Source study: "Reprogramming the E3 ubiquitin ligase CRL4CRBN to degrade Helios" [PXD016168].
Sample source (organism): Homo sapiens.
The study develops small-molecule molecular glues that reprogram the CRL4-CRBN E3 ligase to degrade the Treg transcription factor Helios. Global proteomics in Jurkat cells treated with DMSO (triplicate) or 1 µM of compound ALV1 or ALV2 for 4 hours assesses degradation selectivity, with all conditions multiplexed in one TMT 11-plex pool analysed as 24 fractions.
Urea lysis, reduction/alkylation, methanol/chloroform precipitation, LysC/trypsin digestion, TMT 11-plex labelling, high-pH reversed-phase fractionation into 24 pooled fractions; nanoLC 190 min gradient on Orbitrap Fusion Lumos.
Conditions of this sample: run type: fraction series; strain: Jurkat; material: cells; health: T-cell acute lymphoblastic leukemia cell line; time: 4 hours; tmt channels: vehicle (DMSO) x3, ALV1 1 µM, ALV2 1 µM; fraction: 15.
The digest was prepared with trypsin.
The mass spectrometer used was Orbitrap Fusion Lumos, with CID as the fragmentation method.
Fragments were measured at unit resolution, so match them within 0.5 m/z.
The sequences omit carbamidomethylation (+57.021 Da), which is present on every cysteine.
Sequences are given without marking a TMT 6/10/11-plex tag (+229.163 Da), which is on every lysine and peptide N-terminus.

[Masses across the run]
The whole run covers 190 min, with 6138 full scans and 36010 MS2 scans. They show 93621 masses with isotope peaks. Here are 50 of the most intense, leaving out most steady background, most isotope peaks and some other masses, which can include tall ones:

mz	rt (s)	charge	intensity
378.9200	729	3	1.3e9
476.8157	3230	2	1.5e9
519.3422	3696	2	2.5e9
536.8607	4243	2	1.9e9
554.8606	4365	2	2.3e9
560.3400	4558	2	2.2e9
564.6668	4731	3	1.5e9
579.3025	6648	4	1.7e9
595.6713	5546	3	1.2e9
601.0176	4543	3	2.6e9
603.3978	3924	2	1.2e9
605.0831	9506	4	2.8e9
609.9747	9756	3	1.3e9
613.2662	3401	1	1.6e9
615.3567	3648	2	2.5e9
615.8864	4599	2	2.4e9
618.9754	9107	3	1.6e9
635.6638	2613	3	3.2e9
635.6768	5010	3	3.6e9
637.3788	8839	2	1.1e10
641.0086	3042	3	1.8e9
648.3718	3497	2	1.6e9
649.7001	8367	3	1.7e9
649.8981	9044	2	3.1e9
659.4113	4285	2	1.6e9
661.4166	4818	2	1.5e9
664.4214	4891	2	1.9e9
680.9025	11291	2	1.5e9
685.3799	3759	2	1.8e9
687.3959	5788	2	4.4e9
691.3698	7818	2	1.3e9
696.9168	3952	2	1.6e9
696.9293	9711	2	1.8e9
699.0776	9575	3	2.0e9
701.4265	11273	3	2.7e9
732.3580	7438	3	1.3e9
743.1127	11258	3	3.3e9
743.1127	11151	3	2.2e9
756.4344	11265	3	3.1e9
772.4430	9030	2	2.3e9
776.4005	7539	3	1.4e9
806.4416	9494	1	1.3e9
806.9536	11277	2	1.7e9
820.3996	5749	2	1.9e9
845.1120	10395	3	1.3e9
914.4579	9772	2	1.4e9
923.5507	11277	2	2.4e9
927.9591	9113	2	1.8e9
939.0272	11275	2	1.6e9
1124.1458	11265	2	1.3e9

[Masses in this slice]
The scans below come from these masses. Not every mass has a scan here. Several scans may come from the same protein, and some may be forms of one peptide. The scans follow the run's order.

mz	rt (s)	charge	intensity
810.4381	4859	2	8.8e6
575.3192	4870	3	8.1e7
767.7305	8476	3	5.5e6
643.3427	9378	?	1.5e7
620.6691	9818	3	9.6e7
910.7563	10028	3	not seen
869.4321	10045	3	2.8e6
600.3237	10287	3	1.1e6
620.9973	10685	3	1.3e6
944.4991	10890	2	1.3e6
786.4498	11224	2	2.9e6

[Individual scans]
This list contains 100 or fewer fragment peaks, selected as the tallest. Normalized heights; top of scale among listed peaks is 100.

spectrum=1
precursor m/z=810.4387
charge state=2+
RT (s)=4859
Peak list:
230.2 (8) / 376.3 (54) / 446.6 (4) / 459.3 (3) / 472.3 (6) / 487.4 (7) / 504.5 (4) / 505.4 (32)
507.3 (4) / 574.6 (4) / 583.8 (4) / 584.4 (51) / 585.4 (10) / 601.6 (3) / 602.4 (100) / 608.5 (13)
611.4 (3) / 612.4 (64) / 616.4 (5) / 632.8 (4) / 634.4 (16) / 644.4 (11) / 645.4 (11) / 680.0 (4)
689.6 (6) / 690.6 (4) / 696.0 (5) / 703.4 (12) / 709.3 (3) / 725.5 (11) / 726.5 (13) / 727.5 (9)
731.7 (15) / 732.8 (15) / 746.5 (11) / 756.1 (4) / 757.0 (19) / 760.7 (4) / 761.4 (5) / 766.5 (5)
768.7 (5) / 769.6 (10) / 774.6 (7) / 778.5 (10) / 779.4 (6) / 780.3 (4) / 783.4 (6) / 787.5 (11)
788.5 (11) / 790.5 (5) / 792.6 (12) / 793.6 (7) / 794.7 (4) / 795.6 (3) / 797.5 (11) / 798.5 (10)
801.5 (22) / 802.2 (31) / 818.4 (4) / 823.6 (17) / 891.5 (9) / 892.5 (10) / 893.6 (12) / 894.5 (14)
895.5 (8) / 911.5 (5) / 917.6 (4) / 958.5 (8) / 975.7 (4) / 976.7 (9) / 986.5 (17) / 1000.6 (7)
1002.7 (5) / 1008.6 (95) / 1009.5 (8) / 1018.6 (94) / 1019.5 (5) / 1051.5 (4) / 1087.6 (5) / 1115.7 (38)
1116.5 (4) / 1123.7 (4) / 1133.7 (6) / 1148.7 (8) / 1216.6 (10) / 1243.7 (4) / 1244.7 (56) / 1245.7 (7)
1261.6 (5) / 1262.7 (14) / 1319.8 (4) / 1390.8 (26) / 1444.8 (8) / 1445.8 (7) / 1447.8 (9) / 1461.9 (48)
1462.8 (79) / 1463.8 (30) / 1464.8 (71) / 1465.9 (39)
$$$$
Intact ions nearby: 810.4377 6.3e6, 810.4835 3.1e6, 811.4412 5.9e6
Fragment assignments: 376.3 [y1], 505.4 [y2], 602.4 [y3], 917.6 [y6], 1133.7 [y8], 1319.8 [y9], 703.4 [b4], 1018.6 [b7], 1115.7 [b8], 1244.7 [b9], 584.4 [y3-H2O], 1000.6 [b7-H2O], 774.6 [a5], 1087.6 [a8], 1216.6 [a9], 1019.5 [b7 isotope], 1116.5 [b8 isotope], 1245.7 [b9 isotope]
Peptide call: AWSEVTDPEK
Probability: 0.99
Other contenders: none close
Protein: Ubiquitin carboxyl-terminal hydrolase 7 (USP7, Q93009)

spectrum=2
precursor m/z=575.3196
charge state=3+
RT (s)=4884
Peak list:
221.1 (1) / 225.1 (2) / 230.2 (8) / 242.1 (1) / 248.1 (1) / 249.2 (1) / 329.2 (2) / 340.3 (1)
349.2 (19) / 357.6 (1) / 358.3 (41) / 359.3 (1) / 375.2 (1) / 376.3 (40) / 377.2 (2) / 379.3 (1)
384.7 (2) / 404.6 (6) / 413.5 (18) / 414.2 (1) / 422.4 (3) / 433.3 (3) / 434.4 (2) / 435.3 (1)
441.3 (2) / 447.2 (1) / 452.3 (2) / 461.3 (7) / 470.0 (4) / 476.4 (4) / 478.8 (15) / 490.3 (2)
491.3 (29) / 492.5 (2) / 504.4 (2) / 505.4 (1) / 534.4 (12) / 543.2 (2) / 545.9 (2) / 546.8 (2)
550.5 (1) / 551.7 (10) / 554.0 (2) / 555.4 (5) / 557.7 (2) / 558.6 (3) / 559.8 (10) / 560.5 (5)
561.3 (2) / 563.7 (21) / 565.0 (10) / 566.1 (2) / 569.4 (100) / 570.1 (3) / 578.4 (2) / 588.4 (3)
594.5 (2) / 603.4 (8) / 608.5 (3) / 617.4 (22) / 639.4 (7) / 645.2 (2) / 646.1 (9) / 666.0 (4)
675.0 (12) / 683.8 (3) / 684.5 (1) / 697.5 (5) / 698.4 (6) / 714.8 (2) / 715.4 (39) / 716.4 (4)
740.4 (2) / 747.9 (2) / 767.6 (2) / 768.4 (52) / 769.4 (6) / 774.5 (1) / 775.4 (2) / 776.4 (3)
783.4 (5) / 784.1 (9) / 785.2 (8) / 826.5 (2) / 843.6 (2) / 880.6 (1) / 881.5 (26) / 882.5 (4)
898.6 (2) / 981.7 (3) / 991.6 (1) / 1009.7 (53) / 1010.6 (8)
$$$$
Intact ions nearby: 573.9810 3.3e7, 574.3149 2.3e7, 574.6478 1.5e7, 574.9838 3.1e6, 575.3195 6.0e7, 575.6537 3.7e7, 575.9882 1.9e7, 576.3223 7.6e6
Fragment assignments: 376.3 [y1], 491.3 [y2], 578.4 [y3], 715.4 [y4], 843.6 [y5], 422.4 [y5++], 478.8 [y6++], 329.2 [b1], 476.4 [b2], 639.4 [b3], 768.4 [b4], 881.5 [b5], 441.3 [b5++], 1009.7 [b6], 617.4 [b8++], 675.0 [b9++], 697.5 [y4-H2O], 413.5 [y5-H2O++], 534.4 [y7-H2O++], 565.0 [b7-H2O++], 740.4 [a4], 358.3 [y1-H2O or y4++], 569.4 [prec-H2O+++], 377.2 [y1 isotope], 492.5 [y2 isotope], 716.4 [y4 isotope], 769.4 [b4 isotope], 882.5 [b5 isotope], 1010.6 [b6 isotope]
Peptide call: VFYELQHSDK
Probability: 0.99
Other contenders: none close
Protein: Ubiquitin carboxyl-terminal hydrolase 7 (USP7, Q93009)

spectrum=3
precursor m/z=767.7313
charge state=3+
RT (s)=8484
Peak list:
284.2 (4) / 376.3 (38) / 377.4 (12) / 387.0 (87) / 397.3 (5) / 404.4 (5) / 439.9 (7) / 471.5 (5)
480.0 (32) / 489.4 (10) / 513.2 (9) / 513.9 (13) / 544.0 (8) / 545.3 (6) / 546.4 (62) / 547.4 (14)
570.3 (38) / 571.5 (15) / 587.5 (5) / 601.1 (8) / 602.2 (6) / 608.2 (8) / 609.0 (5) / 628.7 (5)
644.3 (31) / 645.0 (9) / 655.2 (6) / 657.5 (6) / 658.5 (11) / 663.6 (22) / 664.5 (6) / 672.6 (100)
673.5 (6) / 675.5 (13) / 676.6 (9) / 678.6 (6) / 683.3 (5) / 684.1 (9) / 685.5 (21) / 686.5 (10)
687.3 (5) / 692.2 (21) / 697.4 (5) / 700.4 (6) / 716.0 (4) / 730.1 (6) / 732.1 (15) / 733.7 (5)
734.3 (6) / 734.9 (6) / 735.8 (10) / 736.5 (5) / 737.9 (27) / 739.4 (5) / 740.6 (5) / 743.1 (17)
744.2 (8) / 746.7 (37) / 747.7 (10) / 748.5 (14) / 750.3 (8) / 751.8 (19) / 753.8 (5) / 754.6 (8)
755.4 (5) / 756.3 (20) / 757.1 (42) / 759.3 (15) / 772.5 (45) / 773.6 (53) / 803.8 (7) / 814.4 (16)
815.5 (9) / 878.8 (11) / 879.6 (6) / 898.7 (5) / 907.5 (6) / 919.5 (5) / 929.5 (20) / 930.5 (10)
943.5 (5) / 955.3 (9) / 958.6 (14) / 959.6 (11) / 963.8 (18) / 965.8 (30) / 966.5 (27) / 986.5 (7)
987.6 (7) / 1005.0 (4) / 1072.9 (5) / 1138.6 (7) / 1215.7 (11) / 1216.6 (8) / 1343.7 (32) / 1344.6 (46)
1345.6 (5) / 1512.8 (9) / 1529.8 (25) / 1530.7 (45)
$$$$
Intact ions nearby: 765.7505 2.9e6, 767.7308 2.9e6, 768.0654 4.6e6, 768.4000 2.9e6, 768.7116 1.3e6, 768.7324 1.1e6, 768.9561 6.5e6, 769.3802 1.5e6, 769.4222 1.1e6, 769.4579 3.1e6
Fragment assignments: 376.3 [y1], 489.4 [y2], 546.4 [y3], 675.5 [y4], 772.5 [y5], 387.0 [y5++], 958.6 [y6], 480.0 [y6++], 544.0 [y7++], 601.1 [y8++], 658.5 [y9++], 570.3 [b3], 685.5 [b4], 929.5 [b6], 986.5 [b7], 1215.7 [b9], 608.2 [b9++], 1343.7 [b10], 672.6 [b10++], 1529.8 [b11], 878.8 [b13++], 963.8 [b15++], 471.5 [y2-H2O], 754.6 [y5-H2O], 663.6 [b10-H2O++], 1512.8 [b11-NH3], 377.4 [y1 isotope], 547.4 [y3 isotope], 571.5 [b3 isotope], 686.5 [b4 isotope], 930.5 [b6 isotope], 1216.6 [b9 isotope]
Peptide call: NLIDEDGN(+0.98)NQWPEGLK
Probability: 0.50
Other contenders: NLIDEDGNN(+0.98)QWPEGLK (0.45)
Too few site-determining ions to place the modification firmly.
Protein: Importin-5 (IPO5, O00410)

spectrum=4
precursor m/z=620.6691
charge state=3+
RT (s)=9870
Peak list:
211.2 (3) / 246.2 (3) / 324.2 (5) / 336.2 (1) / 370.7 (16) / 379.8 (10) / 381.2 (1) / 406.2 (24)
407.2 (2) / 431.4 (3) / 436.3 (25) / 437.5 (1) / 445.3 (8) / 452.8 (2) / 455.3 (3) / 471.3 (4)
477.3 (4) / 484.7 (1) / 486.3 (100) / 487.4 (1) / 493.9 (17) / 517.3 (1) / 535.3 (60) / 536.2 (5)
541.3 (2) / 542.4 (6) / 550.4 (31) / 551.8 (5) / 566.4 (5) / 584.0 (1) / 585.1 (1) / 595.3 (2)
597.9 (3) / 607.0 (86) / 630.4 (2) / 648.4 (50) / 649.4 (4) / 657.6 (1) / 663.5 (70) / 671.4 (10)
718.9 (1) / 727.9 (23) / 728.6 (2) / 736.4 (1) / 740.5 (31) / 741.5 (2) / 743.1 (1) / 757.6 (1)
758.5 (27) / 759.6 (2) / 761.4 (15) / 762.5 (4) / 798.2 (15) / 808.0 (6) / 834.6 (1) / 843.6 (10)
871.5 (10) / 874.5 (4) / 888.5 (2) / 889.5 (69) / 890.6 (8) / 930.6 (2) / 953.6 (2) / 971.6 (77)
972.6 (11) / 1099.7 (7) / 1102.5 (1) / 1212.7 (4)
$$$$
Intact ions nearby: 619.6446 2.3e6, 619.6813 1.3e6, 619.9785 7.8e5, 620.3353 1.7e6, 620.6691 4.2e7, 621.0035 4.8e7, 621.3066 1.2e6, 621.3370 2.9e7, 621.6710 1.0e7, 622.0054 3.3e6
Fragment assignments: 246.2 [y2], 406.2 [y3], 535.3 [y4], 648.4 [y5], 761.4 [y6], 874.5 [y7], 971.6 [y8], 486.3 [y8++], 551.8 [y9++], 595.3 [y10++], 471.3 [b3], 542.4 [b4], 671.4 [b5], 758.5 [b6], 379.8 [b6++], 889.5 [b7], 445.3 [b7++], 493.9 [b8++], 1099.7 [b9], 550.4 [b9++], 1212.7 [b10], 607.0 [b10++], 663.5 [b11++], 727.9 [b12++], 808.0 [b13++], 843.6 [b14++], 477.3 [y8-H2O++], 740.5 [b6-H2O], 871.5 [b7-H2O], 436.3 [b7-H2O++], 597.9 [b10-H2O++], 407.2 [y3 isotope], 536.2 [y4 isotope], 649.4 [y5 isotope], 741.5 [b6-H2O isotope], 759.6 [b6 isotope], 762.5 [y6 isotope], 890.6 [b7 isotope], 972.6 [y8 isotope]
Peptide call: VAAAESMPLLLECAR
Probability: 0.99
Other contenders: none close
Protein: Importin-5 (IPO5, O00410)

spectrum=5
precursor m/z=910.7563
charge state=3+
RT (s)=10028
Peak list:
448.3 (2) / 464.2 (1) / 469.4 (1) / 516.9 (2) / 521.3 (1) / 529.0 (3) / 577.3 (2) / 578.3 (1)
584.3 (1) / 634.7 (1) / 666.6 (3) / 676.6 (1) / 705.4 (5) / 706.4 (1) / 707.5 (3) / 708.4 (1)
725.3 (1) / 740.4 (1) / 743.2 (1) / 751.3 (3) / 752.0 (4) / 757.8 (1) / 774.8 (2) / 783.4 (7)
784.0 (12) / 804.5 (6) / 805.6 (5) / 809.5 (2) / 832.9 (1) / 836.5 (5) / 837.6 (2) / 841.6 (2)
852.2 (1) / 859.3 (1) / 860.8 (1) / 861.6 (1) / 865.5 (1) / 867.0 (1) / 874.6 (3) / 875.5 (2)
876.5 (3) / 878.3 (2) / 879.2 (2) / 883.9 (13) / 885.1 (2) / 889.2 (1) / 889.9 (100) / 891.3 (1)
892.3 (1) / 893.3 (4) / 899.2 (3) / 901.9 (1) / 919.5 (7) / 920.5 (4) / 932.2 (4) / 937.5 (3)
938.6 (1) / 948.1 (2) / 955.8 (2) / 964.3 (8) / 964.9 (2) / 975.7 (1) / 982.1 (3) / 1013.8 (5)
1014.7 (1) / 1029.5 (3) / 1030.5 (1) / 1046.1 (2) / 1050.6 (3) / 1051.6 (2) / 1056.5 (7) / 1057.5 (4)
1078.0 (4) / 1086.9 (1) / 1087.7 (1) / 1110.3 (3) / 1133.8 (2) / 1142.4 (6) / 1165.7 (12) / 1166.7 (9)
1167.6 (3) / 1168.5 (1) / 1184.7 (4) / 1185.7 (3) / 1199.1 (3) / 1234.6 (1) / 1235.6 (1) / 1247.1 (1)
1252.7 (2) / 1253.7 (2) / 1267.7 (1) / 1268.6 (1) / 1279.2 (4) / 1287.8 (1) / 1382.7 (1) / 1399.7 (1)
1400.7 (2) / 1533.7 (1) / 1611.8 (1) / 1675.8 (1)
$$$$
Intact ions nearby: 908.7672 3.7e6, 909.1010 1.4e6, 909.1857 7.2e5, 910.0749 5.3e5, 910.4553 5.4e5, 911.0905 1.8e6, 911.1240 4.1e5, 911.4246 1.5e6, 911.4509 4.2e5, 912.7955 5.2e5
Fragment assignments: 448.3 [y3], 577.3 [y4], 705.4 [y5], 804.5 [y6], 1056.5 [y8], 529.0 [y8++], 1184.7 [y9], 666.6 [y10++], 783.4 [y12++], 707.5 [b4], 836.5 [b5], 937.5 [b6], 1050.6 [b7], 1165.7 [b8], 964.3 [b14++], 1013.8 [b15++], 1142.4 [b17++], 578.3 [y4 isotope], 706.4 [y5 isotope], 708.4 [b4 isotope], 837.6 [b5 isotope], 938.6 [b6 isotope], 1051.6 [b7 isotope], 1057.5 [y8 isotope], 1166.7 [b8 isotope], 1185.7 [y9 isotope]
Peptide call: SFGWETLDSFM(+15.99)QHDVQELCR
Probability: 0.99
Other contenders: none close
Protein: Ubiquitin carboxyl-terminal hydrolase 7 (USP7, Q93009)

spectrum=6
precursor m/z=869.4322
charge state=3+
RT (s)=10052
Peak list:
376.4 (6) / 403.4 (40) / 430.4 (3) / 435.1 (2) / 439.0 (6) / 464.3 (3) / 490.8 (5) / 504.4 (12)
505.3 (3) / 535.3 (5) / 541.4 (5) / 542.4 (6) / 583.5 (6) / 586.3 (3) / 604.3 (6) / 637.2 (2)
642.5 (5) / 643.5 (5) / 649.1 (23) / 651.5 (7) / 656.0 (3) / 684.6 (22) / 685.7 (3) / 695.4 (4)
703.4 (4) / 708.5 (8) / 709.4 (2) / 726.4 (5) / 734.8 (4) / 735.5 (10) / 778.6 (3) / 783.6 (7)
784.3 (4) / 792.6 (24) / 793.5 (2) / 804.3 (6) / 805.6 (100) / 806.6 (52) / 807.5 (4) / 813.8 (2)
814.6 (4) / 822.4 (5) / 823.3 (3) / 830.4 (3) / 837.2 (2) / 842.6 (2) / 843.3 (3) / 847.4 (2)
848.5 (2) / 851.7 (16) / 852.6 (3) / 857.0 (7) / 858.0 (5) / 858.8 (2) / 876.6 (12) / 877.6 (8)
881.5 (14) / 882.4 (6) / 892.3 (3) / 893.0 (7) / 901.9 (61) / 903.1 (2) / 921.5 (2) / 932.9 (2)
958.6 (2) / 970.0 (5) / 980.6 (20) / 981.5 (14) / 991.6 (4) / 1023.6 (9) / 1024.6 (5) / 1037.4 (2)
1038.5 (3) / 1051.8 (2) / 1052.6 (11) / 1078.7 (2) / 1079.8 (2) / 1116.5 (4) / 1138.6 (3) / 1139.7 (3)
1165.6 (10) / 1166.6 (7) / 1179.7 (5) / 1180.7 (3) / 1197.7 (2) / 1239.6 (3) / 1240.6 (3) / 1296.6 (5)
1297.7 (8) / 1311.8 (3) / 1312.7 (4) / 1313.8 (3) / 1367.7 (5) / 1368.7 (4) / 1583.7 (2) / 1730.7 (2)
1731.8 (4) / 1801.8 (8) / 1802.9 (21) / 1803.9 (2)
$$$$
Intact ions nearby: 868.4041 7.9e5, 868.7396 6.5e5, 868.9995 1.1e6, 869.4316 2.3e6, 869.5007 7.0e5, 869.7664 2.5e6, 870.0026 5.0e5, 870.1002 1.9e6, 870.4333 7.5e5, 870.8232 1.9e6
Fragment assignments: 376.4 [y1], 504.4 [y2], 651.5 [y3], 708.5 [y4], 805.6 [y5], 403.4 [y5++], 876.6 [y6], 1023.6 [y7], 1138.6 [y8], 1239.6 [y9], 656.0 [y10++], 464.3 [b2], 535.3 [b3], 695.4 [b4], 881.5 [b6], 980.6 [b7], 1165.6 [b9], 1296.6 [b10], 649.1 [b10++], 1367.7 [b11], 684.6 [b11++], 1583.7 [b13], 792.6 [b13++], 1801.8 [b15], 901.9 [b15++], 505.3 [y2 isotope], 709.4 [y4 isotope], 806.6 [y5 isotope], 877.6 [y6 isotope], 882.4 [b6 isotope], 981.5 [b7 isotope], 1024.6 [y7 isotope], 1166.6 [b9 isotope], 1368.7 [b11 isotope]
Peptide call: YAACN(+0.98)AVGQMATDFAPGFQK
Probability: 0.98
Other contenders: none close
Protein: Importin-5 (IPO5, O00410)

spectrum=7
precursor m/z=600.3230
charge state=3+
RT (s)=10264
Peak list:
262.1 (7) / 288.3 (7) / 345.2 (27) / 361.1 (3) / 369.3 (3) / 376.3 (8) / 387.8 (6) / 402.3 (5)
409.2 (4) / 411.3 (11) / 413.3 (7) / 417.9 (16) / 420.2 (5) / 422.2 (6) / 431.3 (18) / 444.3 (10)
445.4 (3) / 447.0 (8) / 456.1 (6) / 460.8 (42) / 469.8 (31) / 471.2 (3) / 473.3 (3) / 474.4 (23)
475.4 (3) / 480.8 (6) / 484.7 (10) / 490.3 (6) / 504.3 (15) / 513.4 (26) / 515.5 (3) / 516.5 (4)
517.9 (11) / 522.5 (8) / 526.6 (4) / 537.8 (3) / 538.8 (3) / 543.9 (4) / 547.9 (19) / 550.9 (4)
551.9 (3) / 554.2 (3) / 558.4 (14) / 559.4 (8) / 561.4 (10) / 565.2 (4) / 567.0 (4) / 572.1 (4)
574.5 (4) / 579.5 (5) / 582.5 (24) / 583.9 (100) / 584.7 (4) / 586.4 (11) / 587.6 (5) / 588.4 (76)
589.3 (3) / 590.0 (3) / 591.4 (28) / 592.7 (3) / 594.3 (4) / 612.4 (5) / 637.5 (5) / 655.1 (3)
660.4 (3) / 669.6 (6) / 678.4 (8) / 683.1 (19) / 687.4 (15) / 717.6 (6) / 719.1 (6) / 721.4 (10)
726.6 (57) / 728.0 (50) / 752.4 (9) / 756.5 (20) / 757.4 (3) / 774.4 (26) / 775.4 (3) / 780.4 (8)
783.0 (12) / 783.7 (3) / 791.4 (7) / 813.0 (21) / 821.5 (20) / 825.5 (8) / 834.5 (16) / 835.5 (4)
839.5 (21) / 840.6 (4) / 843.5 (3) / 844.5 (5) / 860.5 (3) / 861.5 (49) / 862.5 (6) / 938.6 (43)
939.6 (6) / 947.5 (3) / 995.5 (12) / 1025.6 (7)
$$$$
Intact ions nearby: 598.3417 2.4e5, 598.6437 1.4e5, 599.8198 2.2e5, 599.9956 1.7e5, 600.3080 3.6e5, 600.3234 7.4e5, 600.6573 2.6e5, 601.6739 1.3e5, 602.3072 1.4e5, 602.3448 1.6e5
Fragment assignments: 288.3 [y2], 345.2 [y3], 444.3 [y4], 687.4 [y6], 774.4 [y7], 387.8 [y7++], 861.5 [y8], 431.3 [y8++], 480.8 [y9++], 490.3 [b2], 637.5 [b3], 752.4 [b4], 839.5 [b5], 938.6 [b6], 469.8 [b6++], 1025.6 [b7], 513.4 [b7++], 678.4 [b10++], 728.0 [b11++], 756.5 [b12++], 813.0 [b13++], 821.5 [b5-H2O], 504.3 [b7-H2O++], 547.9 [b8-H2O++], 445.4 [y4 isotope], 775.4 [y7 isotope], 840.6 [b5 isotope], 862.5 [y8 isotope], 939.6 [b6 isotope]
Peptide call: FLFDSVSSQN(+0.98)VGLR
Probability: 0.50
Other contenders: FLFDSVSSQ(+0.98)NVGLR (0.50)
Too few site-determining ions to place the modification firmly.
Protein: Importin-5 (IPO5, O00410)

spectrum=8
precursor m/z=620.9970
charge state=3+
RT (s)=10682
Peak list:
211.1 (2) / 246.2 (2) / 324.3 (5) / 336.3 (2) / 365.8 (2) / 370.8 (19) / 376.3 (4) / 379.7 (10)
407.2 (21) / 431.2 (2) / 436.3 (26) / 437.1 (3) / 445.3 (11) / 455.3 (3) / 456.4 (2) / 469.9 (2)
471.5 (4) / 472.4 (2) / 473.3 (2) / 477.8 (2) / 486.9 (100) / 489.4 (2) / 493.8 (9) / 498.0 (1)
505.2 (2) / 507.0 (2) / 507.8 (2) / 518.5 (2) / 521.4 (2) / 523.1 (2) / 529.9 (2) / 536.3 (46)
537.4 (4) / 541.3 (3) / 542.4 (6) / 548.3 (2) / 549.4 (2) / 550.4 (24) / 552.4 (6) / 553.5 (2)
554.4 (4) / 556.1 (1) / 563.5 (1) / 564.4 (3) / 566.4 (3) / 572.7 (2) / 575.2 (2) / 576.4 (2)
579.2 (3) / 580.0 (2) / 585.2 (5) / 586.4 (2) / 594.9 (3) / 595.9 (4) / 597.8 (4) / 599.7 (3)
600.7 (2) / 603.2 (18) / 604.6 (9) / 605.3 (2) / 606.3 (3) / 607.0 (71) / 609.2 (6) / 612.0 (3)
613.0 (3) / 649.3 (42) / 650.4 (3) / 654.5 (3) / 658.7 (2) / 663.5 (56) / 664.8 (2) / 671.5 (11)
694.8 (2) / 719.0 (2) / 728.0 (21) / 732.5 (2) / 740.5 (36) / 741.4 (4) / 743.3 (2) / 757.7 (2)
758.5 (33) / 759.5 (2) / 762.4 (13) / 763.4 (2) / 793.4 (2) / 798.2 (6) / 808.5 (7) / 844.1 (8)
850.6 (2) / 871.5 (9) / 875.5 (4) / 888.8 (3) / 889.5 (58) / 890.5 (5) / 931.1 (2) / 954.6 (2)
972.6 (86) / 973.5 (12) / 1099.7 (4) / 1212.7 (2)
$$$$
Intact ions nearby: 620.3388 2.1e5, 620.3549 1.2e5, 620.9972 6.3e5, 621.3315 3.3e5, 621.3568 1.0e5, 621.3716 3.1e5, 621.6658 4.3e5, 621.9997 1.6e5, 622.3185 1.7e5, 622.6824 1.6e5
Fragment assignments: 407.2 [y3], 536.3 [y4], 649.3 [y5], 762.4 [y6], 875.5 [y7], 972.6 [y8], 486.9 [y8++], 552.4 [y9++], 595.9 [y10++], 471.5 [b3], 542.4 [b4], 671.5 [b5], 758.5 [b6], 379.7 [b6++], 889.5 [b7], 445.3 [b7++], 493.8 [b8++], 1099.7 [b9], 550.4 [b9++], 1212.7 [b10], 607.0 [b10++], 663.5 [b11++], 728.0 [b12++], 740.5 [b6-H2O], 871.5 [b7-H2O], 436.3 [b7-H2O++], 541.3 [b9-H2O++], 537.4 [y4 isotope], 650.4 [y5 isotope], 741.4 [b6-H2O isotope], 759.5 [b6 isotope], 763.4 [y6 isotope], 890.5 [b7 isotope], 973.5 [y8 isotope]
Peptide call: VAAAESMPLLLECAR(+0.98)
Probability: 0.25
Other contenders: none close
Protein: Importin-5 (IPO5, O00410), if the peptide is right

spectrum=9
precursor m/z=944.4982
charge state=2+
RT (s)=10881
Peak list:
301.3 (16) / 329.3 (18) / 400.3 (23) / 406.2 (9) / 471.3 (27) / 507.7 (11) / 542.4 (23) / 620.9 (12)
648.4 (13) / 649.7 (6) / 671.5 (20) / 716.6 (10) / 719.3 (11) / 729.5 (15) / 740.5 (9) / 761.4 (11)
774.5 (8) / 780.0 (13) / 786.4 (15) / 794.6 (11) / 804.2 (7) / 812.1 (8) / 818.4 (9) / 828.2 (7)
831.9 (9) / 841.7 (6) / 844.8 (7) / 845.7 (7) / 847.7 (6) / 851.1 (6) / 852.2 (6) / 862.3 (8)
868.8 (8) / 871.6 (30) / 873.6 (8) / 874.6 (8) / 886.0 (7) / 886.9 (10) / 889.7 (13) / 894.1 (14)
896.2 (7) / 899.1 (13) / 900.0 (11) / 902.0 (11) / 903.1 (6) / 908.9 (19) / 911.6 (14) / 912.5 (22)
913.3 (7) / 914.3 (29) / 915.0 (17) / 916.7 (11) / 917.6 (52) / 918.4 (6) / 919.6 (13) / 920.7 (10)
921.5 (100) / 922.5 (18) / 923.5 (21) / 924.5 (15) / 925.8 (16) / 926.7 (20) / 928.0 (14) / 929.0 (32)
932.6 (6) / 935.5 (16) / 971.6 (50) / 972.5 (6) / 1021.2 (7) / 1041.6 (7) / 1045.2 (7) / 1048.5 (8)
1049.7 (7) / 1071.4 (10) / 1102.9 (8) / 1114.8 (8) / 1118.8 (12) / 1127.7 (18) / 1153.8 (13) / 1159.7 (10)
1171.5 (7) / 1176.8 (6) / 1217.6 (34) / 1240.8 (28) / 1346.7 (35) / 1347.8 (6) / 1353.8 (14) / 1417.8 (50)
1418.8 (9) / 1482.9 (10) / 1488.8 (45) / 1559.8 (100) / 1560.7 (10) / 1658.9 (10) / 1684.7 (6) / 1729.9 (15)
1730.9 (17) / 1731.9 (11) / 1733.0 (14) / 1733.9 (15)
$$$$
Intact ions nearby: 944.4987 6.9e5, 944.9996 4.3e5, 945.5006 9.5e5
Against scan 4, this peptide measures about 28.00 Da heavier. Recurring here: that scan's b3, b4, b5, y3, y5, y6, y7 and y8. Shifted by that mass: that scan's b6 to 786.4, b7 to 917.6, b9 to 1127.7, b10 to 1240.8.
Fragment assignments: 406.2 [y3], 648.4 [y5], 761.4 [y6], 874.6 [y7], 971.6 [y8], 1217.6 [y10], 1346.7 [y11], 1417.8 [y12], 1488.8 [y13], 1559.8 [y14], 329.3 [b1], 400.3 [b2], 471.3 [b3], 542.4 [b4], 671.5 [b5], 786.4 [b6], 917.6 [b7], 1127.7 [b9], 1240.8 [b10], 1353.8 [b11], 1482.9 [b12], 301.3 [a1], 935.5 [prec-H2O++], 972.5 [y8 isotope], 1347.8 [y11 isotope], 1418.8 [y12 isotope], 1560.7 [y14 isotope]
Peptide call: VAAAES(+27.99)MPLLLECAR
Probability: 0.90
Other contenders: none close
Protein: Importin-5 (IPO5, O00410)

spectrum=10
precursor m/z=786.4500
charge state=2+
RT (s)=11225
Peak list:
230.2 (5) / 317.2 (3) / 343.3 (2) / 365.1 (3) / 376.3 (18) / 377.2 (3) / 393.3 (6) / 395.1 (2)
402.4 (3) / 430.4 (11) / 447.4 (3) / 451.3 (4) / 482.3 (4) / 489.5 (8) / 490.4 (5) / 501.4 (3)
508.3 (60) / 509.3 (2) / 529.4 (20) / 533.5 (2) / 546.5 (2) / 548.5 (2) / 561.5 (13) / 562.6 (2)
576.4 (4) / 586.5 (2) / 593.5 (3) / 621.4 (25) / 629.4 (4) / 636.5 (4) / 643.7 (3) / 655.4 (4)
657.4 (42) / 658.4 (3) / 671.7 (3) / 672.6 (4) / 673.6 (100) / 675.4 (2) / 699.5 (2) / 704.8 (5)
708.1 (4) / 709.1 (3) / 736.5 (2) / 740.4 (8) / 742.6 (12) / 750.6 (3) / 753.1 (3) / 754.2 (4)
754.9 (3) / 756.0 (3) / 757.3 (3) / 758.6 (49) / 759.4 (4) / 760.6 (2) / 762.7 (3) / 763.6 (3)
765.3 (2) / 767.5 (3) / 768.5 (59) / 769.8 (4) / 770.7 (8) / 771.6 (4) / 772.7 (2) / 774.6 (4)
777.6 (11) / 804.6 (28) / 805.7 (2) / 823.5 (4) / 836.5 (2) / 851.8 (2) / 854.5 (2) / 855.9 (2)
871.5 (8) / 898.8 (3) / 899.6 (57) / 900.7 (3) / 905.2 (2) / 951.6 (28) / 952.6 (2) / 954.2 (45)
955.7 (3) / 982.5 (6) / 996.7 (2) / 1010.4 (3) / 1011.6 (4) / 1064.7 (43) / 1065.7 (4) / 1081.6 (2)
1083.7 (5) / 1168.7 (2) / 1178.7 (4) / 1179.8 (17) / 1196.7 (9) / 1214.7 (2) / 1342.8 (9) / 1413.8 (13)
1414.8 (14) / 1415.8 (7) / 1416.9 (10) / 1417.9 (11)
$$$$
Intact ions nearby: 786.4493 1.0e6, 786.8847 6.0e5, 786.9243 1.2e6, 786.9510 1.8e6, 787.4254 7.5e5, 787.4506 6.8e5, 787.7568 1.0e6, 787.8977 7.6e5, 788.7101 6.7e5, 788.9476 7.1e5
Fragment assignments: 376.3 [y1], 489.5 [y2], 576.4 [y3], 673.6 [y4], 804.6 [y5], 951.6 [y6], 1064.7 [y7], 1179.8 [y8], 393.3 [b1], 508.3 [b2], 621.4 [b3], 768.5 [b4], 899.6 [b5], 996.7 [b6], 1083.7 [b7], 1196.7 [b8], 1178.7 [b8-H2O], 593.5 [a3], 740.4 [a4], 871.5 [a5], 1168.7 [a8], 777.6 [prec-H2O++], 377.2 [y1 isotope], 509.3 [b2 isotope], 805.7 [y5 isotope], 900.7 [b5 isotope], 952.6 [y6 isotope]
Peptide call: YDLFMPSLK
Probability: 0.95
Other contenders: none close
Protein: Importin-5 (IPO5, O00410) (or a close relative)

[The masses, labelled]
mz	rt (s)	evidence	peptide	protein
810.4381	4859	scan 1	AWSEVTDPEK	USP7
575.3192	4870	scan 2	VFYELQHSDK	USP7
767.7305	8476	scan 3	NLIDEDGN(+0.98)NQWPEGLK (site uncertain)	IPO5
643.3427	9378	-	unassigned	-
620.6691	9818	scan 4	VAAAESMPLLLECAR	IPO5
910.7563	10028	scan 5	SFGWETLDSFM(+15.99)QHDVQELCR	USP7
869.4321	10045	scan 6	YAACN(+0.98)AVGQMATDFAPGFQK	IPO5
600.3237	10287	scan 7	FLFDSVSSQN(+0.98)VGLR (site uncertain)	IPO5
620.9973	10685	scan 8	VAAAESMPLLLECAR(+0.98) (only a guess)	IPO5, if the peptide is right
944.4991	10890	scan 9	VAAAES(+27.99)MPLLLECAR	IPO5
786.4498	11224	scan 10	YDLFMPSLK	IPO5 (or a close relative)

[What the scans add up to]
- Scans 1, 2 and 5: 3 peptides of Ubiquitin carboxyl-terminal hydrolase 7 (USP7, Q93009). These scans cover residues 172-181, 263-272 and 282-301 of its 1102 residues.
- Scans 3, 4, 6, 7, 9 and 10: 5 peptides of Importin-5 (IPO5, O00410). These scans cover residues 119-148, 417-436, 531-539 and 721-735 of its 1097 residues. 1 of the peptides could also come from a close relative. Scan 8 may belong here too.